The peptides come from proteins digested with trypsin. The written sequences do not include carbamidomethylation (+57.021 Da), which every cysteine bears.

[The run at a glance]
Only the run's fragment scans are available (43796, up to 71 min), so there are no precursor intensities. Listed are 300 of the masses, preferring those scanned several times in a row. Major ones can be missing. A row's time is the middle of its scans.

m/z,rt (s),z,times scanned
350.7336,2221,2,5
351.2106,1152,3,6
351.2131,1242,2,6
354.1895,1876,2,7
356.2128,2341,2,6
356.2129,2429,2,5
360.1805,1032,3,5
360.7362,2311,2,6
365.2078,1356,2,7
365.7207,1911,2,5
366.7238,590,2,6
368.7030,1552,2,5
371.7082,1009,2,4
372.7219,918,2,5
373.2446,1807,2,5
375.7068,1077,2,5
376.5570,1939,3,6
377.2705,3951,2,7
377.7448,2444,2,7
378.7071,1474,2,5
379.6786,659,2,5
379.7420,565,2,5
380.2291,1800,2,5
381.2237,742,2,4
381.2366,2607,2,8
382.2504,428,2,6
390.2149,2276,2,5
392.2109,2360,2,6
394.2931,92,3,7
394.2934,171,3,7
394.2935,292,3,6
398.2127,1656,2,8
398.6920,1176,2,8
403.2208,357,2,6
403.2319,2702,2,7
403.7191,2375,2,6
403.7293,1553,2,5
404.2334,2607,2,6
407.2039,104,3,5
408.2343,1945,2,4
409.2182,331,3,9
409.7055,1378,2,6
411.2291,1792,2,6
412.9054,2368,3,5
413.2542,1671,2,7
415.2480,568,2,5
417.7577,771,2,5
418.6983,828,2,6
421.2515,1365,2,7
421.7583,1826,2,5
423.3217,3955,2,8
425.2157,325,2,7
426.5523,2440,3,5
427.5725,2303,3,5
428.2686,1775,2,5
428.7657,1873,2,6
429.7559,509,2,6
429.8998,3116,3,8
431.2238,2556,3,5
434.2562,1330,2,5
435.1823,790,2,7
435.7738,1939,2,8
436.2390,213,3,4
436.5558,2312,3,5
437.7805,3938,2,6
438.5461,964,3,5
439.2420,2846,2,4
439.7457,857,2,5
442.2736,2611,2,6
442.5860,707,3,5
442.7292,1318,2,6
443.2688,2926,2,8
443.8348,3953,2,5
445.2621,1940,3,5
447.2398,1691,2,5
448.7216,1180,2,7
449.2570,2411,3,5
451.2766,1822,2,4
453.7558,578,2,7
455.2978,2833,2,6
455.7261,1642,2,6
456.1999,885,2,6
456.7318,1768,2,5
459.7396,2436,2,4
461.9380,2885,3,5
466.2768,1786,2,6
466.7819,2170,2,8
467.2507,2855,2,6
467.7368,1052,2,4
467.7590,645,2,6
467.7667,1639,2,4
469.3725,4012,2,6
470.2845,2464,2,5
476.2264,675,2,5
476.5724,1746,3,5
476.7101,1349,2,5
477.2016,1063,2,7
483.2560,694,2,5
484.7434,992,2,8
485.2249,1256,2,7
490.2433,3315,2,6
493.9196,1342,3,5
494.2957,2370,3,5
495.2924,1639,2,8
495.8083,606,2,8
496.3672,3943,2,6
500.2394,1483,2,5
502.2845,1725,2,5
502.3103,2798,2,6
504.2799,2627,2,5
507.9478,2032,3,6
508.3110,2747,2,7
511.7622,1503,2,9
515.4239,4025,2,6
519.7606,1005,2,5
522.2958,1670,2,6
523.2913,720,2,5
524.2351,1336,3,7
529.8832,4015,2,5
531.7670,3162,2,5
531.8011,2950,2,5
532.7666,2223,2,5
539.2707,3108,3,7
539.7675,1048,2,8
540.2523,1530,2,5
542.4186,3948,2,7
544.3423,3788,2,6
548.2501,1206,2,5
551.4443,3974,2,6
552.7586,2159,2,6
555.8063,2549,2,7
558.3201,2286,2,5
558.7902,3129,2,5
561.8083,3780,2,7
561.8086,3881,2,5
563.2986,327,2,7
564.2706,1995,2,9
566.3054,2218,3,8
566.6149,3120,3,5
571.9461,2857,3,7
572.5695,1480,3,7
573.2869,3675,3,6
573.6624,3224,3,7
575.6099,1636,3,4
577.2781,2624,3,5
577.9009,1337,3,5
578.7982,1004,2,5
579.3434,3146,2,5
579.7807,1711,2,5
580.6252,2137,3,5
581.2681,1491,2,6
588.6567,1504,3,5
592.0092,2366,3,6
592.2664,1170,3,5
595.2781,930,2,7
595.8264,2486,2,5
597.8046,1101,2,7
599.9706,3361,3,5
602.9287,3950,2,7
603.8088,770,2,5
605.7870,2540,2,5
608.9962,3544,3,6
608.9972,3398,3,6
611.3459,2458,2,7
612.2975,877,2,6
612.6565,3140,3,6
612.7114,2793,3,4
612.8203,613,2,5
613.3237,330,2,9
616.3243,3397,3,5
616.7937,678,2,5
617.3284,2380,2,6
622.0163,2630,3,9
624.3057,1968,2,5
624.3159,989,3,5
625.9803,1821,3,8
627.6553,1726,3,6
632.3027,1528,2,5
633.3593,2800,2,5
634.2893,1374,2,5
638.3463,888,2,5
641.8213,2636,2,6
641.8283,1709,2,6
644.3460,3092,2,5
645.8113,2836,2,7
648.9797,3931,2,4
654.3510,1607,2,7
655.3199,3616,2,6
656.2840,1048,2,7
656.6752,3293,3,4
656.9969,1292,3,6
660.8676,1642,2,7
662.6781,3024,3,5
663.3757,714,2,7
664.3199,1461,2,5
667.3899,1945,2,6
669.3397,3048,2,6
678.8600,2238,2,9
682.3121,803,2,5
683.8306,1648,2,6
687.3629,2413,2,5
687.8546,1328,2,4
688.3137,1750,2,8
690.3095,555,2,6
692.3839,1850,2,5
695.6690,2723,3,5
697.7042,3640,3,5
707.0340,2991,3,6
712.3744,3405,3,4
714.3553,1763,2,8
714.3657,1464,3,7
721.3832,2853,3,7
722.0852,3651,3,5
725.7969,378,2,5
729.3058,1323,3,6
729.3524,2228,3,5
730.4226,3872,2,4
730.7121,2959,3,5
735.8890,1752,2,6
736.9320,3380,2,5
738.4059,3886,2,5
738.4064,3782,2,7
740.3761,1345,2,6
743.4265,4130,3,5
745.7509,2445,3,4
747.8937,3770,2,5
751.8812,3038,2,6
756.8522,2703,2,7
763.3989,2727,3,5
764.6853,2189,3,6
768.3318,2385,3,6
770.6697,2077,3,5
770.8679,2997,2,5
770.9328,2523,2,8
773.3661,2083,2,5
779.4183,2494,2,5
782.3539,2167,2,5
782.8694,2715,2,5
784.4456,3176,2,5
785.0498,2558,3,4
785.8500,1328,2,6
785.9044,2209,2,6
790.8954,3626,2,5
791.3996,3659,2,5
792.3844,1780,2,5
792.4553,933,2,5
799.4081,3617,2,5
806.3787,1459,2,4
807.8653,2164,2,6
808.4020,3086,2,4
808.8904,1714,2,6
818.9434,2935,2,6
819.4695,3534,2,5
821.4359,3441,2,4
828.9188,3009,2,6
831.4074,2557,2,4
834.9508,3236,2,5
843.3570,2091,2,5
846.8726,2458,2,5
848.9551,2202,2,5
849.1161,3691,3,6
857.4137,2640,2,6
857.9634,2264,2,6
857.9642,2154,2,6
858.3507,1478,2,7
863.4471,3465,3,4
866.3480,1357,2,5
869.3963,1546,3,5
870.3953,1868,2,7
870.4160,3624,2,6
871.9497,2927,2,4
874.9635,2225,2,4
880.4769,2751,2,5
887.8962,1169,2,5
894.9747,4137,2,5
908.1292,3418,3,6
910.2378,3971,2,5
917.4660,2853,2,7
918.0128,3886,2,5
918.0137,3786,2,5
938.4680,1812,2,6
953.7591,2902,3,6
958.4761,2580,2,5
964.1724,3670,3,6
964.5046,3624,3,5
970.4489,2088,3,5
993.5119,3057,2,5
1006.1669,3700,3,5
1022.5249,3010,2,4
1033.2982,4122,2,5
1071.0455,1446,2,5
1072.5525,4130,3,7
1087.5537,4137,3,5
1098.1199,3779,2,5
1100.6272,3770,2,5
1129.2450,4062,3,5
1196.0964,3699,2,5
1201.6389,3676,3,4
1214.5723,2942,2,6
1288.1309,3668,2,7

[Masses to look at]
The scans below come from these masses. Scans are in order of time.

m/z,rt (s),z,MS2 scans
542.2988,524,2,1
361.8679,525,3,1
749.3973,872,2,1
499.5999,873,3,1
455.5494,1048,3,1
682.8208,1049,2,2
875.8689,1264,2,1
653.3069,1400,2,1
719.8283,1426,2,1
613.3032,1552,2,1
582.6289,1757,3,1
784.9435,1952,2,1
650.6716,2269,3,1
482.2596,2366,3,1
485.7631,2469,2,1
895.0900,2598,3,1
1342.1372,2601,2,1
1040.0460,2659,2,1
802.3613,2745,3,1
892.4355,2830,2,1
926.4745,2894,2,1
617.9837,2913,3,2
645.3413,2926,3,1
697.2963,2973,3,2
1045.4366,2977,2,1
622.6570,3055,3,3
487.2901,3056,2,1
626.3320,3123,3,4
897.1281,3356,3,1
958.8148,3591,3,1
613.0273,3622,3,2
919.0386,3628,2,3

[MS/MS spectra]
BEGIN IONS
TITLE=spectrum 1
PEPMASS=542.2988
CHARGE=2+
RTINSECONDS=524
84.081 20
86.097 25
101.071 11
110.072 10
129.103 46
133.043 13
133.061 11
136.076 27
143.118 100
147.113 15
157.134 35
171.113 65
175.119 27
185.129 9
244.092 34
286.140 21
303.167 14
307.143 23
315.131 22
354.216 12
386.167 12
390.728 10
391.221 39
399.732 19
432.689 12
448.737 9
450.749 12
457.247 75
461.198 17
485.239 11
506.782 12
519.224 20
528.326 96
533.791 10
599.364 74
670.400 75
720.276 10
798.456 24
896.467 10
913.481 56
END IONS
Identified fragments: a2 143.12, y4 528.33, y6 670.40, y8++ 457.25, y5 599.36, b2 171.11, y8 913.48, y7-NH3++ 391.22, int. DQ 244.09, y1 175.12, y7 798.46, int. DQA 315.13, b3 286.14, imm. K-NH3 84.08, y7++ 399.73, int. PQK 354.22, int. DQAA 386.17, y9++ 506.78, b5 485.24, imm. Q 101.07, precursor-NH3++ 533.79, y8-NH3 896.47, y8-NH3++ 448.74
Ranked matches: {"AVDQAAPQKR": "99%"}

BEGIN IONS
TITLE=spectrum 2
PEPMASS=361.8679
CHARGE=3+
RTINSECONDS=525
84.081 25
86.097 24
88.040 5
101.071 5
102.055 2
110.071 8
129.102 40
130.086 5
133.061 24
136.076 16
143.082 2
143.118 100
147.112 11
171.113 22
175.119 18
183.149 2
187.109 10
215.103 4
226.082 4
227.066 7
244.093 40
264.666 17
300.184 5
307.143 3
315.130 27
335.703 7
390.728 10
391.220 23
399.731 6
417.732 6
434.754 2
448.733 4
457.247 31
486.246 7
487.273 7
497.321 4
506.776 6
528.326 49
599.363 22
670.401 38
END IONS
Same neutral mass as scan 1, in a different charge state and at about the same time. The peaks in common include scan 1's b2, y1, y4, y5, y6, y7++, y8++ and y9++.
Identified fragments: a2 143.12, y4 528.33, int. DQ 244.09, y6 670.40, y8++ 457.25, int. DQA 315.13, imm. K-NH3 84.08, y7-NH3++ 391.22, b2 171.11, y5 599.36, y1 175.12, y4++ 264.67, int. VD-CO 187.11, y6++ 335.70, y7++ 399.73, y9++ 506.78, imm. D 88.04, imm. Q 101.07, y5++ 300.18, int. VD 215.10, y8-NH3++ 448.73, int. AA 143.08
Ranked matches: {"AVDQAAPQKR": "99%"}

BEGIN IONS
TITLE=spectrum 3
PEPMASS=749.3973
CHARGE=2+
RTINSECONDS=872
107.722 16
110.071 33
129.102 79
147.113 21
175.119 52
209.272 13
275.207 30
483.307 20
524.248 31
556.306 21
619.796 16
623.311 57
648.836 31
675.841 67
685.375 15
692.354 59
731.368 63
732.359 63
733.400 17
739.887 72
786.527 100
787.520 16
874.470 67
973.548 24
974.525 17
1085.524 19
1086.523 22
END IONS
Identified fragments: y1-H2O 129.10, precursor-H2O++ 739.89, y7 874.47, b12++ 675.84, y12++ 692.35, b6 623.31, imm. H 110.07, b5 524.25, y11++ 648.84, y2 275.21, y8 973.55, b10 iso1 1086.52, y1 147.11, y4 483.31, b10 1085.52
Ranked matches: {"ISGEHVEVYAHKK via the M+1 peak": "99%"}

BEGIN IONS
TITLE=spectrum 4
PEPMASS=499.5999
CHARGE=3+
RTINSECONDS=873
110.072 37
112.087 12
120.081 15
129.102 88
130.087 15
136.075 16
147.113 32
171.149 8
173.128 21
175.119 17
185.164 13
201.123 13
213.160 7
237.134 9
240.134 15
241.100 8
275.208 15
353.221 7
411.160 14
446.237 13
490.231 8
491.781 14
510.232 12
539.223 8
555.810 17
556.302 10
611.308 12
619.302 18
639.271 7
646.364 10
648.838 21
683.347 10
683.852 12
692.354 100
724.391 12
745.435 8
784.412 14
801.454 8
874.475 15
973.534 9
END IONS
Identified fragments: y12++ 692.35, y1-H2O 129.10, imm. H 110.07, y1 147.11, a2 173.13, y11++ 648.84, y9++ 555.81, imm. Y 136.08, y2 275.21, y7 874.48, y1-NH3 130.09, b3-H2O 240.13, int. SGEH 411.16, b2 201.12, y12-H2O++ iso1 683.85, y5 646.36, y12-H2O++ 683.35, int. HV 237.13, y8 973.53, y6 745.44
Ranked matches: {"ISGEHVEVYAHKK": "99%"}

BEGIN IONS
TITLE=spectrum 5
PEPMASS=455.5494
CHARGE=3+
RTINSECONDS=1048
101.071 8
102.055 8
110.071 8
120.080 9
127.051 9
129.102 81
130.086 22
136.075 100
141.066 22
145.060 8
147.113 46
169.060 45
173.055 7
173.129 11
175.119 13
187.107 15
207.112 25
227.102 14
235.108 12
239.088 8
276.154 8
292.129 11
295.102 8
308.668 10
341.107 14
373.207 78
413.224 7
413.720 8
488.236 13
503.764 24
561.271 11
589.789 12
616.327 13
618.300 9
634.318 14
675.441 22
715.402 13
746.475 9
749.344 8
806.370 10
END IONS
Identified fragments: imm. Y 136.08, y1-H2O 129.10, y3 373.21, y1 147.11, b2-H2O 169.06, y8++ 503.76, y1-NH3 130.09, y3++ 187.11, b4-H2O 341.11, int. PE 227.10, y6 715.40, y5 616.33, y4 488.24, y10++ 589.79, int. YQ 292.13, y9++ 561.27, y5++ 308.67, y11++ 618.30, a1 102.06, y7-NH3++ 413.72, int. GD-CO 145.06, imm. Q 101.07, y2 276.15, int. GD 173.06, y7-H2O++ 413.22
Ranked matches: {"EGGDYQVKDPEK": "99%"}

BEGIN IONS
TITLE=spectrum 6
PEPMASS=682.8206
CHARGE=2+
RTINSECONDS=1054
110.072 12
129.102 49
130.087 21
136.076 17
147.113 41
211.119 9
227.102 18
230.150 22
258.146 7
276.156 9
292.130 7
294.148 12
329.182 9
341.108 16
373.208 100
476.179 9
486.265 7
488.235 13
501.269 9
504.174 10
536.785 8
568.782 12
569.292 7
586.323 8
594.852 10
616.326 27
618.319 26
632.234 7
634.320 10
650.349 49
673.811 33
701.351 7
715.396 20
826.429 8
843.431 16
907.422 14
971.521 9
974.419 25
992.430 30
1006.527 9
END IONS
The same neutral mass as scan 5, in a different charge state and at about the same time. Shared peaks include scan 5's y1, y2, y3, y4, y5 and y6.
Identified fragments: y3 373.21, y1-H2O 129.10, y1 147.11, precursor-H2O++ 673.81, b9 992.43, y5 616.33, b9-H2O 974.42, y1-NH3 130.09, y6 715.40, int. PE 227.10, imm. Y 136.08, b4-H2O 341.11, y4 488.24, b5-H2O 504.17, y8 1006.53, y2 276.16, y7-NH3 826.43, y2-H2O 258.15, b6-H2O 632.23, int. YQ 292.13
Ranked matches: {"EGGDYQVKDPEK": "99%"}
Looks chimeric with: AGVTKEDINAAM[Oxidation]K, 2+, precursor 682.35. Ions: y2 294.15, b4 329.18, b6 586.32, b7 701.35, y8 907.42

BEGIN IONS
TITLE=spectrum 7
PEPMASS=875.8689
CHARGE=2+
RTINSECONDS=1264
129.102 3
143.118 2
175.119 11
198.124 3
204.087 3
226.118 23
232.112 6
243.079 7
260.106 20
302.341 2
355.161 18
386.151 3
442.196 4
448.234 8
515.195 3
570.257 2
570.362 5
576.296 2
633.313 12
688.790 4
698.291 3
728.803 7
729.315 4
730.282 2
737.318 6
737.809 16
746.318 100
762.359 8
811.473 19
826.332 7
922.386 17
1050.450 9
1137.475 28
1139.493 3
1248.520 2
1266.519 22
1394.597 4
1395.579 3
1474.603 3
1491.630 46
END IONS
Identified fragments: y12++ 746.32, y12 1491.63, y9 1137.48, int. PQ 226.12, y10 1266.52, b2 260.11, int. PQE 355.16, y7 922.39, y12-NH3++ 737.81, y5 633.31, y1 175.12, y8 1050.45, y6 762.36, y3 448.23, y13++ 826.33, a2 232.11, y12-H2O++ 737.32, int. PQES 442.20, y11-H2O++ 688.79, int. CPQ 386.15, int. PQ-CO 198.12, y12-NH3 1474.60, int. CPQE 515.20, int. PQESQC 730.28, y4 576.30, y10-H2O 1248.52
Ranked matches: {"VCPQESQCEGQCIR": "99%"}

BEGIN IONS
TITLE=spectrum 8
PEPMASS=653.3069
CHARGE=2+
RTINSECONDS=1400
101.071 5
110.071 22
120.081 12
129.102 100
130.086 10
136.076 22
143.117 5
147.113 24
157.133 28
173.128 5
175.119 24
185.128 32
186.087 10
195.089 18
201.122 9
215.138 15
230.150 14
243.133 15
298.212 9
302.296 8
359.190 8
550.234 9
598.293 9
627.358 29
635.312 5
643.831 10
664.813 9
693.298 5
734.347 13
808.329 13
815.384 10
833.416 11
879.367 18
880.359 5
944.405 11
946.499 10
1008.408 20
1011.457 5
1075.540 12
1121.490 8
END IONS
Identified fragments: b2 185.13, a2 157.13, y1 175.12, y8 1008.41, y7 879.37, y6 808.33, y8-CH4SO 944.41, b3 298.21, y9 1121.49, imm. Q 101.07, y5 693.30
Ranked matches: {"AIIEADNEM[Oxidation]QR": "90%"}

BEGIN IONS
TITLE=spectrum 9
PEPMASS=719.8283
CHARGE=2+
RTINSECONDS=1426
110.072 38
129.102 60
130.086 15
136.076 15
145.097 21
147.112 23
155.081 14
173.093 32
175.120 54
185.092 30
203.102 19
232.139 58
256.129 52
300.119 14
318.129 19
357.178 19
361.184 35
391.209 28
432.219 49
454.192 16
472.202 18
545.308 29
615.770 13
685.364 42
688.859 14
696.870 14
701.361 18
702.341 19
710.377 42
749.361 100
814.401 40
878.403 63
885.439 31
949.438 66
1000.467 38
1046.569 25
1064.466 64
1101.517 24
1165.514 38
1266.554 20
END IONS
Identified fragments: y7 749.36, y9 949.44, y10 1064.47, y8 878.40, y2 232.14, y1 175.12, b3-H2O 256.13, y4 432.22, y7-CH4SO 685.36, y8-CH4SO 814.40, y10-CH4SO 1000.47, y11 1165.51, y3 361.18, b2 173.09, y9-CH4SO 885.44, int. TT-H2O 185.09, y5 545.31, y11-CH4SO 1101.52, a2 145.10, y12 1266.55, int. TT 203.10, b4-H2O 357.18, int. TTD 318.13, b5-H2O 472.20, b2-H2O 155.08, int. TTD-H2O 300.12
Ranked matches: {"ATTTDAEGM[Oxidation]IAEGR": "99%"}

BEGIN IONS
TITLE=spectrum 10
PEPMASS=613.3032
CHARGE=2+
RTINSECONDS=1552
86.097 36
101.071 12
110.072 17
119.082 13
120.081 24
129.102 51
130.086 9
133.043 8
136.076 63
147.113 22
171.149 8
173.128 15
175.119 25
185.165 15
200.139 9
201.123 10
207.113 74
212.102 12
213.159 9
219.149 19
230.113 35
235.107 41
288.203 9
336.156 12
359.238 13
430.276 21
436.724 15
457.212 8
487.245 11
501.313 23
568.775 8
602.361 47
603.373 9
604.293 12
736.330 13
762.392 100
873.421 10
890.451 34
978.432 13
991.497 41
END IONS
Identified fragments: y7 762.39, a2 207.11, imm. Y 136.08, y6 602.36, y9 991.50, b2 235.11, imm. L/I 86.10, int. TQ 230.11, y8 890.45, y1 175.12, y5 501.31, y4 430.28, y8-H2O++ 436.72, y3 359.24, int. TQ-H2O 212.10, imm. Q 101.07, b3 336.16, precursor-H2O++ 604.29, y9-H2O++ 487.25, y8-NH3 873.42, y2 288.20, y10-H2O++ 568.78, imm. C(cam) 133.04
Ranked matches: {"AYTQCTAAALR": "99%"}

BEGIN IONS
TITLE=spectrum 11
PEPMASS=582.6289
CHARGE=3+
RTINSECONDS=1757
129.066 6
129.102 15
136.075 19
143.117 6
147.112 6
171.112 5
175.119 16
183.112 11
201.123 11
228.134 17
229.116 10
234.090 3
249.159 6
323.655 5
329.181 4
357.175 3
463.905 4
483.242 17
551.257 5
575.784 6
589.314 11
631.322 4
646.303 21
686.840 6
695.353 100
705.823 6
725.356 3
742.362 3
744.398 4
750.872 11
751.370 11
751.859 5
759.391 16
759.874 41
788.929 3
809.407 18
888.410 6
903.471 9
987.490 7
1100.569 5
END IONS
Identified fragments: y11++ 695.35, y12++ 759.87, y5 646.30, imm. Y 136.08, y13++ 809.41, b3 228.13, y4 483.24, y6 759.39, y1 175.12, y12-H2O++ iso1 751.37, int. VE-CO 201.12, y9++ 589.31, y12-H2O++ 750.87, int. VE 229.12, b9 987.49, y11-NH3++ 686.84, b2 129.07, int. AV-CO 143.12, b8 888.41, int. AV 171.11, y5++ 323.66, b10 1100.57, int. PDRYVL 744.40, a4 329.18, int. PDRYV 631.32, y6-NH3 742.36, b4 357.18, b7 725.36
Ranked matches: {"GAVEPDRYVLYGNHR": "99%"}

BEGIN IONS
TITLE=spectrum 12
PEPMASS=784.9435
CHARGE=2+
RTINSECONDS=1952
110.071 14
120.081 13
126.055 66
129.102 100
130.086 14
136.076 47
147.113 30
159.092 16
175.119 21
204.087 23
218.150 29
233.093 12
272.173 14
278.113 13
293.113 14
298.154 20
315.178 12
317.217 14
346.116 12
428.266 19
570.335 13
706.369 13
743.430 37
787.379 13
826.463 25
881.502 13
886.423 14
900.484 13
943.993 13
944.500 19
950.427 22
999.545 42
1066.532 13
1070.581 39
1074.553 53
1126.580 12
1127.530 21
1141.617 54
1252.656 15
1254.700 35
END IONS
Identified fragments: y1-H2O 129.10, y12 1141.62, y10 999.55, y11 1070.58, y7 743.43, y13 1254.70, y1 147.11, y2 218.15, b8 826.46, b2-NH3 298.15, b3 428.27, imm. W 159.09, b12 1252.66, y1-NH3 130.09, y3 317.22, b5 570.34, b2 315.18
Ranked matches: {"KWLAAGAQPTEVVAK": "99%"}

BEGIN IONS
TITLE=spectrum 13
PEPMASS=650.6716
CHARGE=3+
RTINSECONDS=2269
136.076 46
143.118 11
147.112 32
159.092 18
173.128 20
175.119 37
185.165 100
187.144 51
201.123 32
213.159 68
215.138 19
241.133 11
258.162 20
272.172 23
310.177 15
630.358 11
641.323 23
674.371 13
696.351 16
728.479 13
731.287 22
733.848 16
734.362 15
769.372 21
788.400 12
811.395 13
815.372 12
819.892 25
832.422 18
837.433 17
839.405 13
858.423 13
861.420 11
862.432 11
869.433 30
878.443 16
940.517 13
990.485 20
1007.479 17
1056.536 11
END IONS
Identified fragments: a2 185.17, b2 213.16, y1 175.12, int. VT 201.12, y15++ 869.43, y14++ 819.89, y2 272.17, y13++ 769.37, int. VT-CO 173.13, y15-CH4SO++ 837.43, y8 1007.48, y12++ 733.85, y7 878.44, y7-NH3 iso1 862.43, y5 630.36, y7-NH3 861.42
Ranked matches: {"IVVTATNMLETM[Oxidation]TEKPR": "98%"}

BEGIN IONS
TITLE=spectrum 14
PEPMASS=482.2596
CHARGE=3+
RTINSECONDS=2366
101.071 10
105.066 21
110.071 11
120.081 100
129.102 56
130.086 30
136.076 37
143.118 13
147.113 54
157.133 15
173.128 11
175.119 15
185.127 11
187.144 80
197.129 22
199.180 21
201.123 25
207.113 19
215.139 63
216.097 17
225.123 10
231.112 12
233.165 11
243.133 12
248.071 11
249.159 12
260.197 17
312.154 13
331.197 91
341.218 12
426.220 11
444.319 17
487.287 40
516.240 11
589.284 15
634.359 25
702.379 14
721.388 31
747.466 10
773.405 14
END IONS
Identified fragments: no assignments
Ranked matches: no confident match

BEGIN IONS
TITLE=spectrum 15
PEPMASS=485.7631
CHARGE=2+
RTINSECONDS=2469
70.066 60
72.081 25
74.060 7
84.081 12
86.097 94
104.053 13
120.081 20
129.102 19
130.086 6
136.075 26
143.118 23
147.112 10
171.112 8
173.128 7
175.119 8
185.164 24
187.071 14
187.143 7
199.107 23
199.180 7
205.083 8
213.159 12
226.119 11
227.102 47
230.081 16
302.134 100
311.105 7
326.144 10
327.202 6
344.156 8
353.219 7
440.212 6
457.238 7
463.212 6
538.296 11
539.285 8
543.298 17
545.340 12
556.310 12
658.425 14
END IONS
Identified fragments: y3 302.13, imm. L/I 86.10, imm. P 70.07, int. PE 227.10, imm. V 72.08, a2 185.16, int. PE-CO 199.11, y2-H2O 187.07, b2 213.16, b6 556.31, b6-H2O 538.30, int. NASA 344.16, b6-NH3 539.29, y2 205.08, b3 327.20
Ranked matches: {"VLNASAIPEG": "99%"}

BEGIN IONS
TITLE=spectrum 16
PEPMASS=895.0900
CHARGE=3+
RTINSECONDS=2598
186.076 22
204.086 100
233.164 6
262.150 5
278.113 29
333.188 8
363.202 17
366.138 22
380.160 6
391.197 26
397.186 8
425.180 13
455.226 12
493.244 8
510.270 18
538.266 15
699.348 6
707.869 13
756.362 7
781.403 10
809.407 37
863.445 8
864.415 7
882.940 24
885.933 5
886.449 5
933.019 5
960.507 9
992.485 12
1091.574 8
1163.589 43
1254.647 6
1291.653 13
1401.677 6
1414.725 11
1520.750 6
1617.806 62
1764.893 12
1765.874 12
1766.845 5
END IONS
Identified fragments: no assignments
Ranked matches: no confident match

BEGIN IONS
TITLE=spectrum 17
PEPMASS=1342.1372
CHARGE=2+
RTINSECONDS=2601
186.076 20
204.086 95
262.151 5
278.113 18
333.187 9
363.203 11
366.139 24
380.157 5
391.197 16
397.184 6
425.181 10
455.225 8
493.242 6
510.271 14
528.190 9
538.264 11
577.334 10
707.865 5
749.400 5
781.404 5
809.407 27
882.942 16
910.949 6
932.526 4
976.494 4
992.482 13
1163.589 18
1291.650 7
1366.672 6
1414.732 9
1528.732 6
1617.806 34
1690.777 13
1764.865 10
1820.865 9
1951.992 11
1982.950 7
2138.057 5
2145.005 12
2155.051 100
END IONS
Identified fragments: Y1 2155.05, HexNAc oxonium 204.09, HexHexNAc oxonium 366.14, HexNAc-H2O oxonium 186.08, b3 278.11, b4 391.20, a5 510.27, b9 992.48, b5 538.26, a4 363.20, Y0 1951.99, y3 333.19, y13 1414.73, Hex2HexNAc oxonium 528.19, int. PTQQ 455.23, y13++ 707.87, y2 262.15, y14++ 781.40, Y0++ 976.49
Ranked matches: {"GGYIFPTQQPN[Glycan:HexNAc2Hex2]TTTLASR via the M+1 peak": "90%"}

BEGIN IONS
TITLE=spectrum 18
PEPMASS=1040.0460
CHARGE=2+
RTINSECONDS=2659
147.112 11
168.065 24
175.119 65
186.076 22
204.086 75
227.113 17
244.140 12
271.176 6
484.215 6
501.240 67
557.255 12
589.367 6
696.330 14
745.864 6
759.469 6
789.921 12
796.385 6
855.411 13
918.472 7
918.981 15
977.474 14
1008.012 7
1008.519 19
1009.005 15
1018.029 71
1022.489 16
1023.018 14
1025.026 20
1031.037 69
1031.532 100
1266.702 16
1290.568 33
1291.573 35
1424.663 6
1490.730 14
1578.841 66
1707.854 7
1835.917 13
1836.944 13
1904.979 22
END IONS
Identified fragments: precursor-NH3++ 1031.53, precursor-H2O++ 1031.04, b4 501.24, y15 1578.84, y1 175.12, b18 1904.98, b2-NH3 227.11, y12 1266.70, y17++ iso1 918.98, b14 1490.73, b13++ 696.33, y15++ 789.92, b2 244.14, y17++ 918.47, y2-NH3 271.18, b4-NH3 484.22, b15++ 796.39, y5 589.37, b14++ 745.86, y7 759.47
Ranked matches: {"SRQEPSQGTTTFAVTSILR": "90%"}

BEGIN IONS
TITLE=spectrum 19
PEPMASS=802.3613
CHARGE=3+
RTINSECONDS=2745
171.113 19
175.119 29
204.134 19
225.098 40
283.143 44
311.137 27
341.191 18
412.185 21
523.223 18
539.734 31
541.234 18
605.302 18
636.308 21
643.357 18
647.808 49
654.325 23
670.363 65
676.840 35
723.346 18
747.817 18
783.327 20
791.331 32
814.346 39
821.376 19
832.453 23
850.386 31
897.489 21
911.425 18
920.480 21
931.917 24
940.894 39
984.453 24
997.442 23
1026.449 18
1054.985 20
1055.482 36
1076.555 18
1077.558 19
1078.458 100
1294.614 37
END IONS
Identified fragments: y14++ 647.81, a2 283.14, y14 1294.61, y17++ 850.39, y1 175.12, b2 311.14, y18++ 931.92, y19++ 997.44, b3 412.19, y7 643.36
Ranked matches: {"FYTMYFEEPDSSGHAGGPVSAR": "90%"}

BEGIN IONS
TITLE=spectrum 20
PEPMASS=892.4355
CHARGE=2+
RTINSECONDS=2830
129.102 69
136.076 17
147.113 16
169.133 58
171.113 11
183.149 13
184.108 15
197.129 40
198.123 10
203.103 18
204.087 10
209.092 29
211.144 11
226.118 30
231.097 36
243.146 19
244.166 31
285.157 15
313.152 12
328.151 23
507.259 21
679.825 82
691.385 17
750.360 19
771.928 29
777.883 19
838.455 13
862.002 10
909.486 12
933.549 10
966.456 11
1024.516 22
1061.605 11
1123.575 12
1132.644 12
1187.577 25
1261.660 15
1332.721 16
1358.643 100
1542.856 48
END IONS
Identified fragments: y1-H2O 129.10, y10 1187.58, y9 1024.52, y4 507.26, y13++ 750.36, y6 691.39, imm. Y 136.08, y1 147.11, b3 285.16, y7 838.46, y10-CH4SO 1123.58, y8 909.49, b2 171.11
Ranked matches: {"LGNPSQYDAFAINM[Oxidation]VK": "99%"}

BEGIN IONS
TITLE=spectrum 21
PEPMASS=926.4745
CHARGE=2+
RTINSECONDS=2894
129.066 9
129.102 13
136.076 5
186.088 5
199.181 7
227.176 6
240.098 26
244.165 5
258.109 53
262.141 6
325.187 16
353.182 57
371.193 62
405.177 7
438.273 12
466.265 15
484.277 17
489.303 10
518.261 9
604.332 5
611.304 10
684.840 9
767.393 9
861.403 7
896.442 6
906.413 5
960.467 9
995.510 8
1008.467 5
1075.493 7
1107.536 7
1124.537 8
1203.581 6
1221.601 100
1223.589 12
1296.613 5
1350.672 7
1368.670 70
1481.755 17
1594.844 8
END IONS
Identified fragments: y10 1221.60, y11 1368.67, b3 371.19, b3-H2O 353.18, b2 258.11, b2-H2O 240.10, b4 484.28, y12 1481.76, b4-H2O 466.27, y1-H2O 129.10, y10++ 611.30, y4 489.30, y6 767.39, y11++ 684.84, y8 995.51, y13 1594.84, y9 1124.54, int. LI-CO 199.18, y11-H2O 1350.67, int. LI 227.18, y7 896.44, y10-H2O 1203.58, y2 262.14, y5 604.33, imm. Y 136.08
Ranked matches: {"EQLIFPEVEYDKVDK": "99%"}

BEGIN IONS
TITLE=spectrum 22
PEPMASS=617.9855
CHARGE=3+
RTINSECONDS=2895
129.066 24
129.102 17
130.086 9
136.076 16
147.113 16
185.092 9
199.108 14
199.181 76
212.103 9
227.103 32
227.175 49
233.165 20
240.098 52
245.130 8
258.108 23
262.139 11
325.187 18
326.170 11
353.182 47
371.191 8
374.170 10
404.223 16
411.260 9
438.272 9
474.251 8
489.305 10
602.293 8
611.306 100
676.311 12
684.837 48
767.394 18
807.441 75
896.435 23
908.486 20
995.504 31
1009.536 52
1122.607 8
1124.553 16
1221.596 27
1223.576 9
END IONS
The same neutral mass as scan 21, in a different charge state and at about the same time. Recurring here: that scan's y4, y6, y7, y8, y9, y10, y10++ and y11++.
Identified fragments: y10++ 611.31, int. LI-CO 199.18, b2-H2O 240.10, int. LI 227.18, y11++ 684.84, b3-H2O 353.18, int. PE 227.10, y8 995.50, y10 1221.60, y7 896.44, b2 258.11, y6 767.39, y1-H2O 129.10, imm. Y 136.08, y9 1124.55, y1 147.11, int. PE-CO 199.11, y2 262.14, int. PEV 326.17, int. FPE 374.17, y4 489.31, y1-NH3 130.09, int. FP 245.13, b3 371.19, y10-H2O++ 602.29
Ranked matches: {"EQLIFPEVEYDKVDK": "99%"}

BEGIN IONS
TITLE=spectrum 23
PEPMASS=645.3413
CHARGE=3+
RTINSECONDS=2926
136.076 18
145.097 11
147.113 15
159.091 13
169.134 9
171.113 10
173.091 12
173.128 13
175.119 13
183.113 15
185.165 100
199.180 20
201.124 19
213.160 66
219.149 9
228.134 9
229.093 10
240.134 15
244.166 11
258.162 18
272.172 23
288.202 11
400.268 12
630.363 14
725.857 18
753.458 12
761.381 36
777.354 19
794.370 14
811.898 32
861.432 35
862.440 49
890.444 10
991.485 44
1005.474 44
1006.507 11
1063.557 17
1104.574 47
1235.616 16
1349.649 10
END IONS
Relative to scan 13, this peptide measures about 15.99 Da lighter. Shared peaks include that scan's b2, y1, y2 and y5. Shifted by that mass, divided by the ion's charge: that scan's y7 to 862.44, y8 to 991.49, y12++ to 725.86, y13++ to 761.38, y14++ to 811.90.
Identified fragments: a2 185.17, b2 213.16, y7 862.44, y9 1104.57, y8 991.49, y13++ 761.38, y15++ 861.43, y14++ 811.90, y2 272.17, int. VT 201.12, y12++ 725.86, y10 1235.62, int. VT-H2O 183.11, y5 630.36, int. VT-CO 173.13, y1 175.12, int. TA 173.09, y3 400.27, int. TA-CO 145.10, y11 1349.65
Ranked matches: {"IVVTATNMLETMTEKPR": "99%"}

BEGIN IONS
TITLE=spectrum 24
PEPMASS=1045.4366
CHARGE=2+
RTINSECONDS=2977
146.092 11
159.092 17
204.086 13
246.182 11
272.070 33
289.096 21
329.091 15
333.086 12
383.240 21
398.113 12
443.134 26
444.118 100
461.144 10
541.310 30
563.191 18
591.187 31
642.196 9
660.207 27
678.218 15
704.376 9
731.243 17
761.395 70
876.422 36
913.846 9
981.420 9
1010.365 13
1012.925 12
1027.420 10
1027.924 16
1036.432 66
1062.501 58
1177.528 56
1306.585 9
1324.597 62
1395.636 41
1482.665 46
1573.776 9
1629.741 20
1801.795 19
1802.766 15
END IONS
Identified fragments: b4-NH3 444.12, y7 761.40, precursor-H2O++ 1036.43, y11 1324.60, y9 1062.50, y10 1177.53, y13 1482.67, y12 1395.64, y8 876.42, b2-NH3 272.07, b5-NH3 591.19, y5 541.31, b4-H2O 443.13, b2 289.10, y3 383.24, y14 1629.74, y16 1801.80, imm. W 159.09, b3-NH3 329.09, b6-NH3 678.22, b9-H2O 1010.37, int. CGD 333.09, y2 246.18, b4 461.14, y11-H2O 1306.59, b16-H2O++ 913.85, y6 704.38
Ranked matches: {"QCGDFSAFDWDGYGTHVK": "99%"}

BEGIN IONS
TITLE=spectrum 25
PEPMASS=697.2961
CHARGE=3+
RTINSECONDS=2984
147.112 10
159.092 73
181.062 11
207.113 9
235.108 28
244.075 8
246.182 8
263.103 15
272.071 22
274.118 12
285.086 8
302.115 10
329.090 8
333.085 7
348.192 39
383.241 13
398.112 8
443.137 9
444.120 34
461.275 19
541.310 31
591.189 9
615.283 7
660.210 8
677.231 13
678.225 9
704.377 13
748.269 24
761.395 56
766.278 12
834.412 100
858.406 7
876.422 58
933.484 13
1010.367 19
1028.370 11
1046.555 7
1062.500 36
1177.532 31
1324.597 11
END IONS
Same neutral mass as scan 24, at another charge and at about the same time. The peaks in common include that scan's y3, y5, y6, y7, y8, y9, y10 and y11.
Identified fragments: imm. W 159.09, y8 876.42, y7 761.40, y9 1062.50, b4-NH3 444.12, y10 1177.53, y5 541.31, int. FS 235.11, b7-H2O 748.27, b2-NH3 272.07, b9-H2O 1010.37, int. DF 263.10, y6 704.38, y3 383.24, b6-H2O 677.23, b7 766.28, int. DW-CO 274.12, y11 1324.60, b9 1028.37, int. DW 302.12, y1 147.11, int. FS-CO 207.11, b5-NH3 591.19, b6-NH3 678.23, b4-H2O 443.14, b3-NH3 329.09, y2 246.18, y8-H2O 858.41, int. CGD 333.09
Ranked matches: {"QCGDFSAFDWDGYGTHVK": "99%"}

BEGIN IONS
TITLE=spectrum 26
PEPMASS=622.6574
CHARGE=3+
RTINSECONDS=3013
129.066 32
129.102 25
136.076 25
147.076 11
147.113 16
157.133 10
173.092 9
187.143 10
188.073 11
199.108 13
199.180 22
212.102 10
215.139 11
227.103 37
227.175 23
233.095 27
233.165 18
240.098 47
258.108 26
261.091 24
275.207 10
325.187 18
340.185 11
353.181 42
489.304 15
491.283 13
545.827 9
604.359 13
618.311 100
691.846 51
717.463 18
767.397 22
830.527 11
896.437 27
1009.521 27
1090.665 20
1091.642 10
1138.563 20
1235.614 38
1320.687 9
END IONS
Identified fragments: y10++ 618.31, y11++ 691.85, b2-H2O 240.10, b3-H2O 353.18, y10 1235.61, int. PE 227.10, y7 896.44, y8 1009.52, b2 258.11, y1-H2O 129.10, imm. Y 136.08, int. II 227.18, y6 767.40, int. II-CO 199.18, y9 1138.56, y1 147.11, y4 489.30, int. PE-CO 199.11, int. PEI 340.19
Ranked matches: {"EQIIFPEIEYDKVDK": "90%"}

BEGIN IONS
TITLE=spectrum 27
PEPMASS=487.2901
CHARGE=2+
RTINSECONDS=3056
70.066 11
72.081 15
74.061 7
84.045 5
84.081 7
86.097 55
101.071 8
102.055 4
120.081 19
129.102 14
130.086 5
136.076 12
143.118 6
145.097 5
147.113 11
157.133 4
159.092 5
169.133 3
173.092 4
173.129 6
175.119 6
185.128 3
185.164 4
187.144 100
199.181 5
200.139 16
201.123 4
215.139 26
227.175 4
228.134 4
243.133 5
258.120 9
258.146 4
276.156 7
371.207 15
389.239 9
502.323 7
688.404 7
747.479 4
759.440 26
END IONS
Identified fragments: a2 187.14, imm. L/I 86.10, b2 215.14, y6 759.44, int. LAW 371.21, y1-H2O 129.10, y1 147.11, y3 389.24, y5 688.40, y2 276.16, a1 74.06, y4 502.32, imm. K-NH3 84.08, y1-NH3 130.09, int. IE 243.13, imm. W 159.09, imm. E-H2O 84.05, int. LI-CO 199.18, imm. E 102.06, int. LA-CO 157.13, y2-H2O 258.15, int. LI 227.18, int. LA 185.13
Ranked matches: {"TLAWLIEK": "99%"}

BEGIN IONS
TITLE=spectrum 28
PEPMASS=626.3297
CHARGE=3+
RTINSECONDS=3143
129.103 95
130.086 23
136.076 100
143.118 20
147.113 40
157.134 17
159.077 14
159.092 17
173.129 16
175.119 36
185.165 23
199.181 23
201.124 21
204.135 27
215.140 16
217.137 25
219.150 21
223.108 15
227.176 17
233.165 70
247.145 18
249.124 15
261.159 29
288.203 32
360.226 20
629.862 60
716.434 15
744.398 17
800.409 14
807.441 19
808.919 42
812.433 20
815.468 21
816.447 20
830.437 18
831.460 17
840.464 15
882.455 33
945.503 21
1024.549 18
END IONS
Identified fragments: y1-H2O 129.10, a2 233.17, y12++ 629.86, y15++ 808.92, y1 147.11, y16++ 882.46, b2 261.16, y2 204.14, y1-NH3 130.09, y8 815.47, y4 360.23, y14++ 744.40, y15-NH3++ 800.41
Ranked matches: {"IFENDPFAKLDQVGVGK": "99%"}

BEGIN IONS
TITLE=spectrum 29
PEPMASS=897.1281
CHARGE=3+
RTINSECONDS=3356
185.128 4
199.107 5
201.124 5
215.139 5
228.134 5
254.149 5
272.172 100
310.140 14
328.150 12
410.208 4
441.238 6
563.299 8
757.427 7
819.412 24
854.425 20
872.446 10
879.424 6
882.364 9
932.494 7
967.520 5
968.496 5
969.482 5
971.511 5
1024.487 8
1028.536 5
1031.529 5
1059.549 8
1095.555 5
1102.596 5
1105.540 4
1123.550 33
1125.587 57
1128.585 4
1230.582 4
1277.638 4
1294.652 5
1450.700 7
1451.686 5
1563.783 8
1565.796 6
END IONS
Identified fragments: y2 272.17, y11 1125.59, b9 1123.55, y8-H2O 854.43, int. PTE-H2O 310.14, int. PTE 328.15, y8 872.45, b13 1563.78, b8 1024.49, y11++ 563.30, b9-CH4SO 1059.55, b12 1450.70, y7 757.43, y15 1565.80, a9 1095.56, int. PT 199.11, y9 971.51, y10 1028.54, int. PGV 254.15, b9-H2O 1105.54
Ranked matches: {"KIPM[Oxidation]FDFEVPTELPGVDSGILDPR via the M+1 peak": "85%", "KIP[Oxidation]MFDFEVPTELPGVDSGILDPR via the M+1 peak": "5%"}

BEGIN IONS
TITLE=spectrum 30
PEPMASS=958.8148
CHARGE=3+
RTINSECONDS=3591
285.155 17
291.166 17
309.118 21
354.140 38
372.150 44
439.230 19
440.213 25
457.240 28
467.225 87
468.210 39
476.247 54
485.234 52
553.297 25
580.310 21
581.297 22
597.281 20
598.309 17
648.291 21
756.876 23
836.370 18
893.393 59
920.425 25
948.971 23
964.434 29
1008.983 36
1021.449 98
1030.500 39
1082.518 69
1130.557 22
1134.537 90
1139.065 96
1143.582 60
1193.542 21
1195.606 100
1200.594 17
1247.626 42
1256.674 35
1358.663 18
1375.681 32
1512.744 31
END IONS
Identified fragments: y23++ 1195.61, y12 1021.45, y22++ 1139.07, y13 1134.54, b5-H2O 467.23, y21++ 1082.52, y10 893.39, y5 476.25, b5 485.23, b4 372.15, y14 1247.63, b5-NH3 468.21, b4-H2O 354.14, y20++ 1008.98, y15 1375.68, y16 1512.74, y11 964.43, a5 457.24, y16++ 756.88, b6-NH3 581.30, y22-NH3++ 1130.56, y7 648.29, b6-H2O 580.31, y9 836.37, y15-NH3 1358.66, b6 598.31, int. GNI 285.16, y3 291.17
Ranked matches: {"EAGNIILFFDEIHQILGAGSTGDGQGSK": "99%"}

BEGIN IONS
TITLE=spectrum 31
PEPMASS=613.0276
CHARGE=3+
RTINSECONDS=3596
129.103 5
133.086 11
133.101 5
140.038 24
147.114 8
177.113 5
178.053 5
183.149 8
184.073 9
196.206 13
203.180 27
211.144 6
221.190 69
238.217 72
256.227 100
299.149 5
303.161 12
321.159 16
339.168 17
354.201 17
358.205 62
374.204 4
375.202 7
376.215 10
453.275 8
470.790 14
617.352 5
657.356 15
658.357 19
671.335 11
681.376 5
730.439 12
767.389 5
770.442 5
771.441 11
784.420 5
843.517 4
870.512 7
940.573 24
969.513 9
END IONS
Identified fragments: y8 940.57, y8++ 470.79, y6 730.44, b6 671.34, y1 147.11, b7-NH3 767.39, y5 617.35, b7 784.42, y1-H2O 129.10, y7 843.52
Ranked matches: {"ISNIQDILPLLEEVLK": "90%"}

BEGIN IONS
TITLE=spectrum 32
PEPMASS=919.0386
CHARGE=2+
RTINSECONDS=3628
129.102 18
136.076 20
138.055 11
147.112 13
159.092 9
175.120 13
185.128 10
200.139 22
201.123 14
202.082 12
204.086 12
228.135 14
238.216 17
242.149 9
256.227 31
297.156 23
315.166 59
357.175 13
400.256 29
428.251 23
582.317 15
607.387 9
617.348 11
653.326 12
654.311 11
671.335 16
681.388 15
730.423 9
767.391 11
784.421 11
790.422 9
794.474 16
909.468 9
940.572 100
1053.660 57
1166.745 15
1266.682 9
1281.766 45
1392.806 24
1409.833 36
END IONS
Same neutral mass as scan 31, at another charge. Shared peaks include scan 31's b6, b7, y1, y5 and y8.
Identified fragments: y8 940.57, b3 315.17, y9 1053.66, y11 1281.77, y12 1409.83, a4 400.26, y12-NH3 1392.81, b4 428.25, b3-H2O 297.16, int. NI-CO 200.14, y1-H2O 129.10, b6 671.34, int. PLLEE 582.32, y10 1166.75, b2 201.12, int. NI 228.14, y1 147.11, int. IQD 357.18, b6-H2O 653.33, int. SN 202.08, b7-NH3 767.39, y5 617.35, b7 784.42, b6-NH3 654.31, int. IQ 242.15
Ranked matches: {"ISNIQDILPLLEEVLK": "99%"}

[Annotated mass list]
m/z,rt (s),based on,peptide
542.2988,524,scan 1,AVDQAAPQKR
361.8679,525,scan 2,AVDQAAPQKR
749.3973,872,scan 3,ISGEHVEVYAHKK via the M+1 peak
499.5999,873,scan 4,ISGEHVEVYAHKK
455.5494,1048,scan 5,EGGDYQVKDPEK
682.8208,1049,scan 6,EGGDYQVKDPEK
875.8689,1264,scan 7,VCPQESQCEGQCIR
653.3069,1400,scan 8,AIIEADNEM[Oxidation]QR
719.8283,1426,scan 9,ATTTDAEGM[Oxidation]IAEGR
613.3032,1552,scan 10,AYTQCTAAALR
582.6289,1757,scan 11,GAVEPDRYVLYGNHR
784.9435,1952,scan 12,KWLAAGAQPTEVVAK
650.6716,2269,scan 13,IVVTATNMLETM[Oxidation]TEKPR
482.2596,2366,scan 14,not assigned
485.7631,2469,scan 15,VLNASAIPEG
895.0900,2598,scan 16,not assigned
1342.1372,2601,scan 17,GGYIFPTQQPN[Glycan:HexNAc2Hex2]TTTLASR via the M+1 peak
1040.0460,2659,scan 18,SRQEPSQGTTTFAVTSILR
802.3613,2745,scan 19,FYTMYFEEPDSSGHAGGPVSAR
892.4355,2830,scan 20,LGNPSQYDAFAINM[Oxidation]VK
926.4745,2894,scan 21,EQLIFPEVEYDKVDK
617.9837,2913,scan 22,EQLIFPEVEYDKVDK
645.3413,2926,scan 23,IVVTATNMLETMTEKPR
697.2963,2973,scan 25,QCGDFSAFDWDGYGTHVK
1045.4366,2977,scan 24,QCGDFSAFDWDGYGTHVK
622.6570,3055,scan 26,EQIIFPEIEYDKVDK
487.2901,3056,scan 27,TLAWLIEK
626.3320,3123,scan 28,IFENDPFAKLDQVGVGK
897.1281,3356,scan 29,KIPM[Oxidation]FDFEVPTELPGVDSGILDPR via the M+1 peak (site uncertain)
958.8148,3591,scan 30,EAGNIILFFDEIHQILGAGSTGDGQGSK
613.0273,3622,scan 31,ISNIQDILPLLEEVLK
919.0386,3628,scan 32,ISNIQDILPLLEEVLK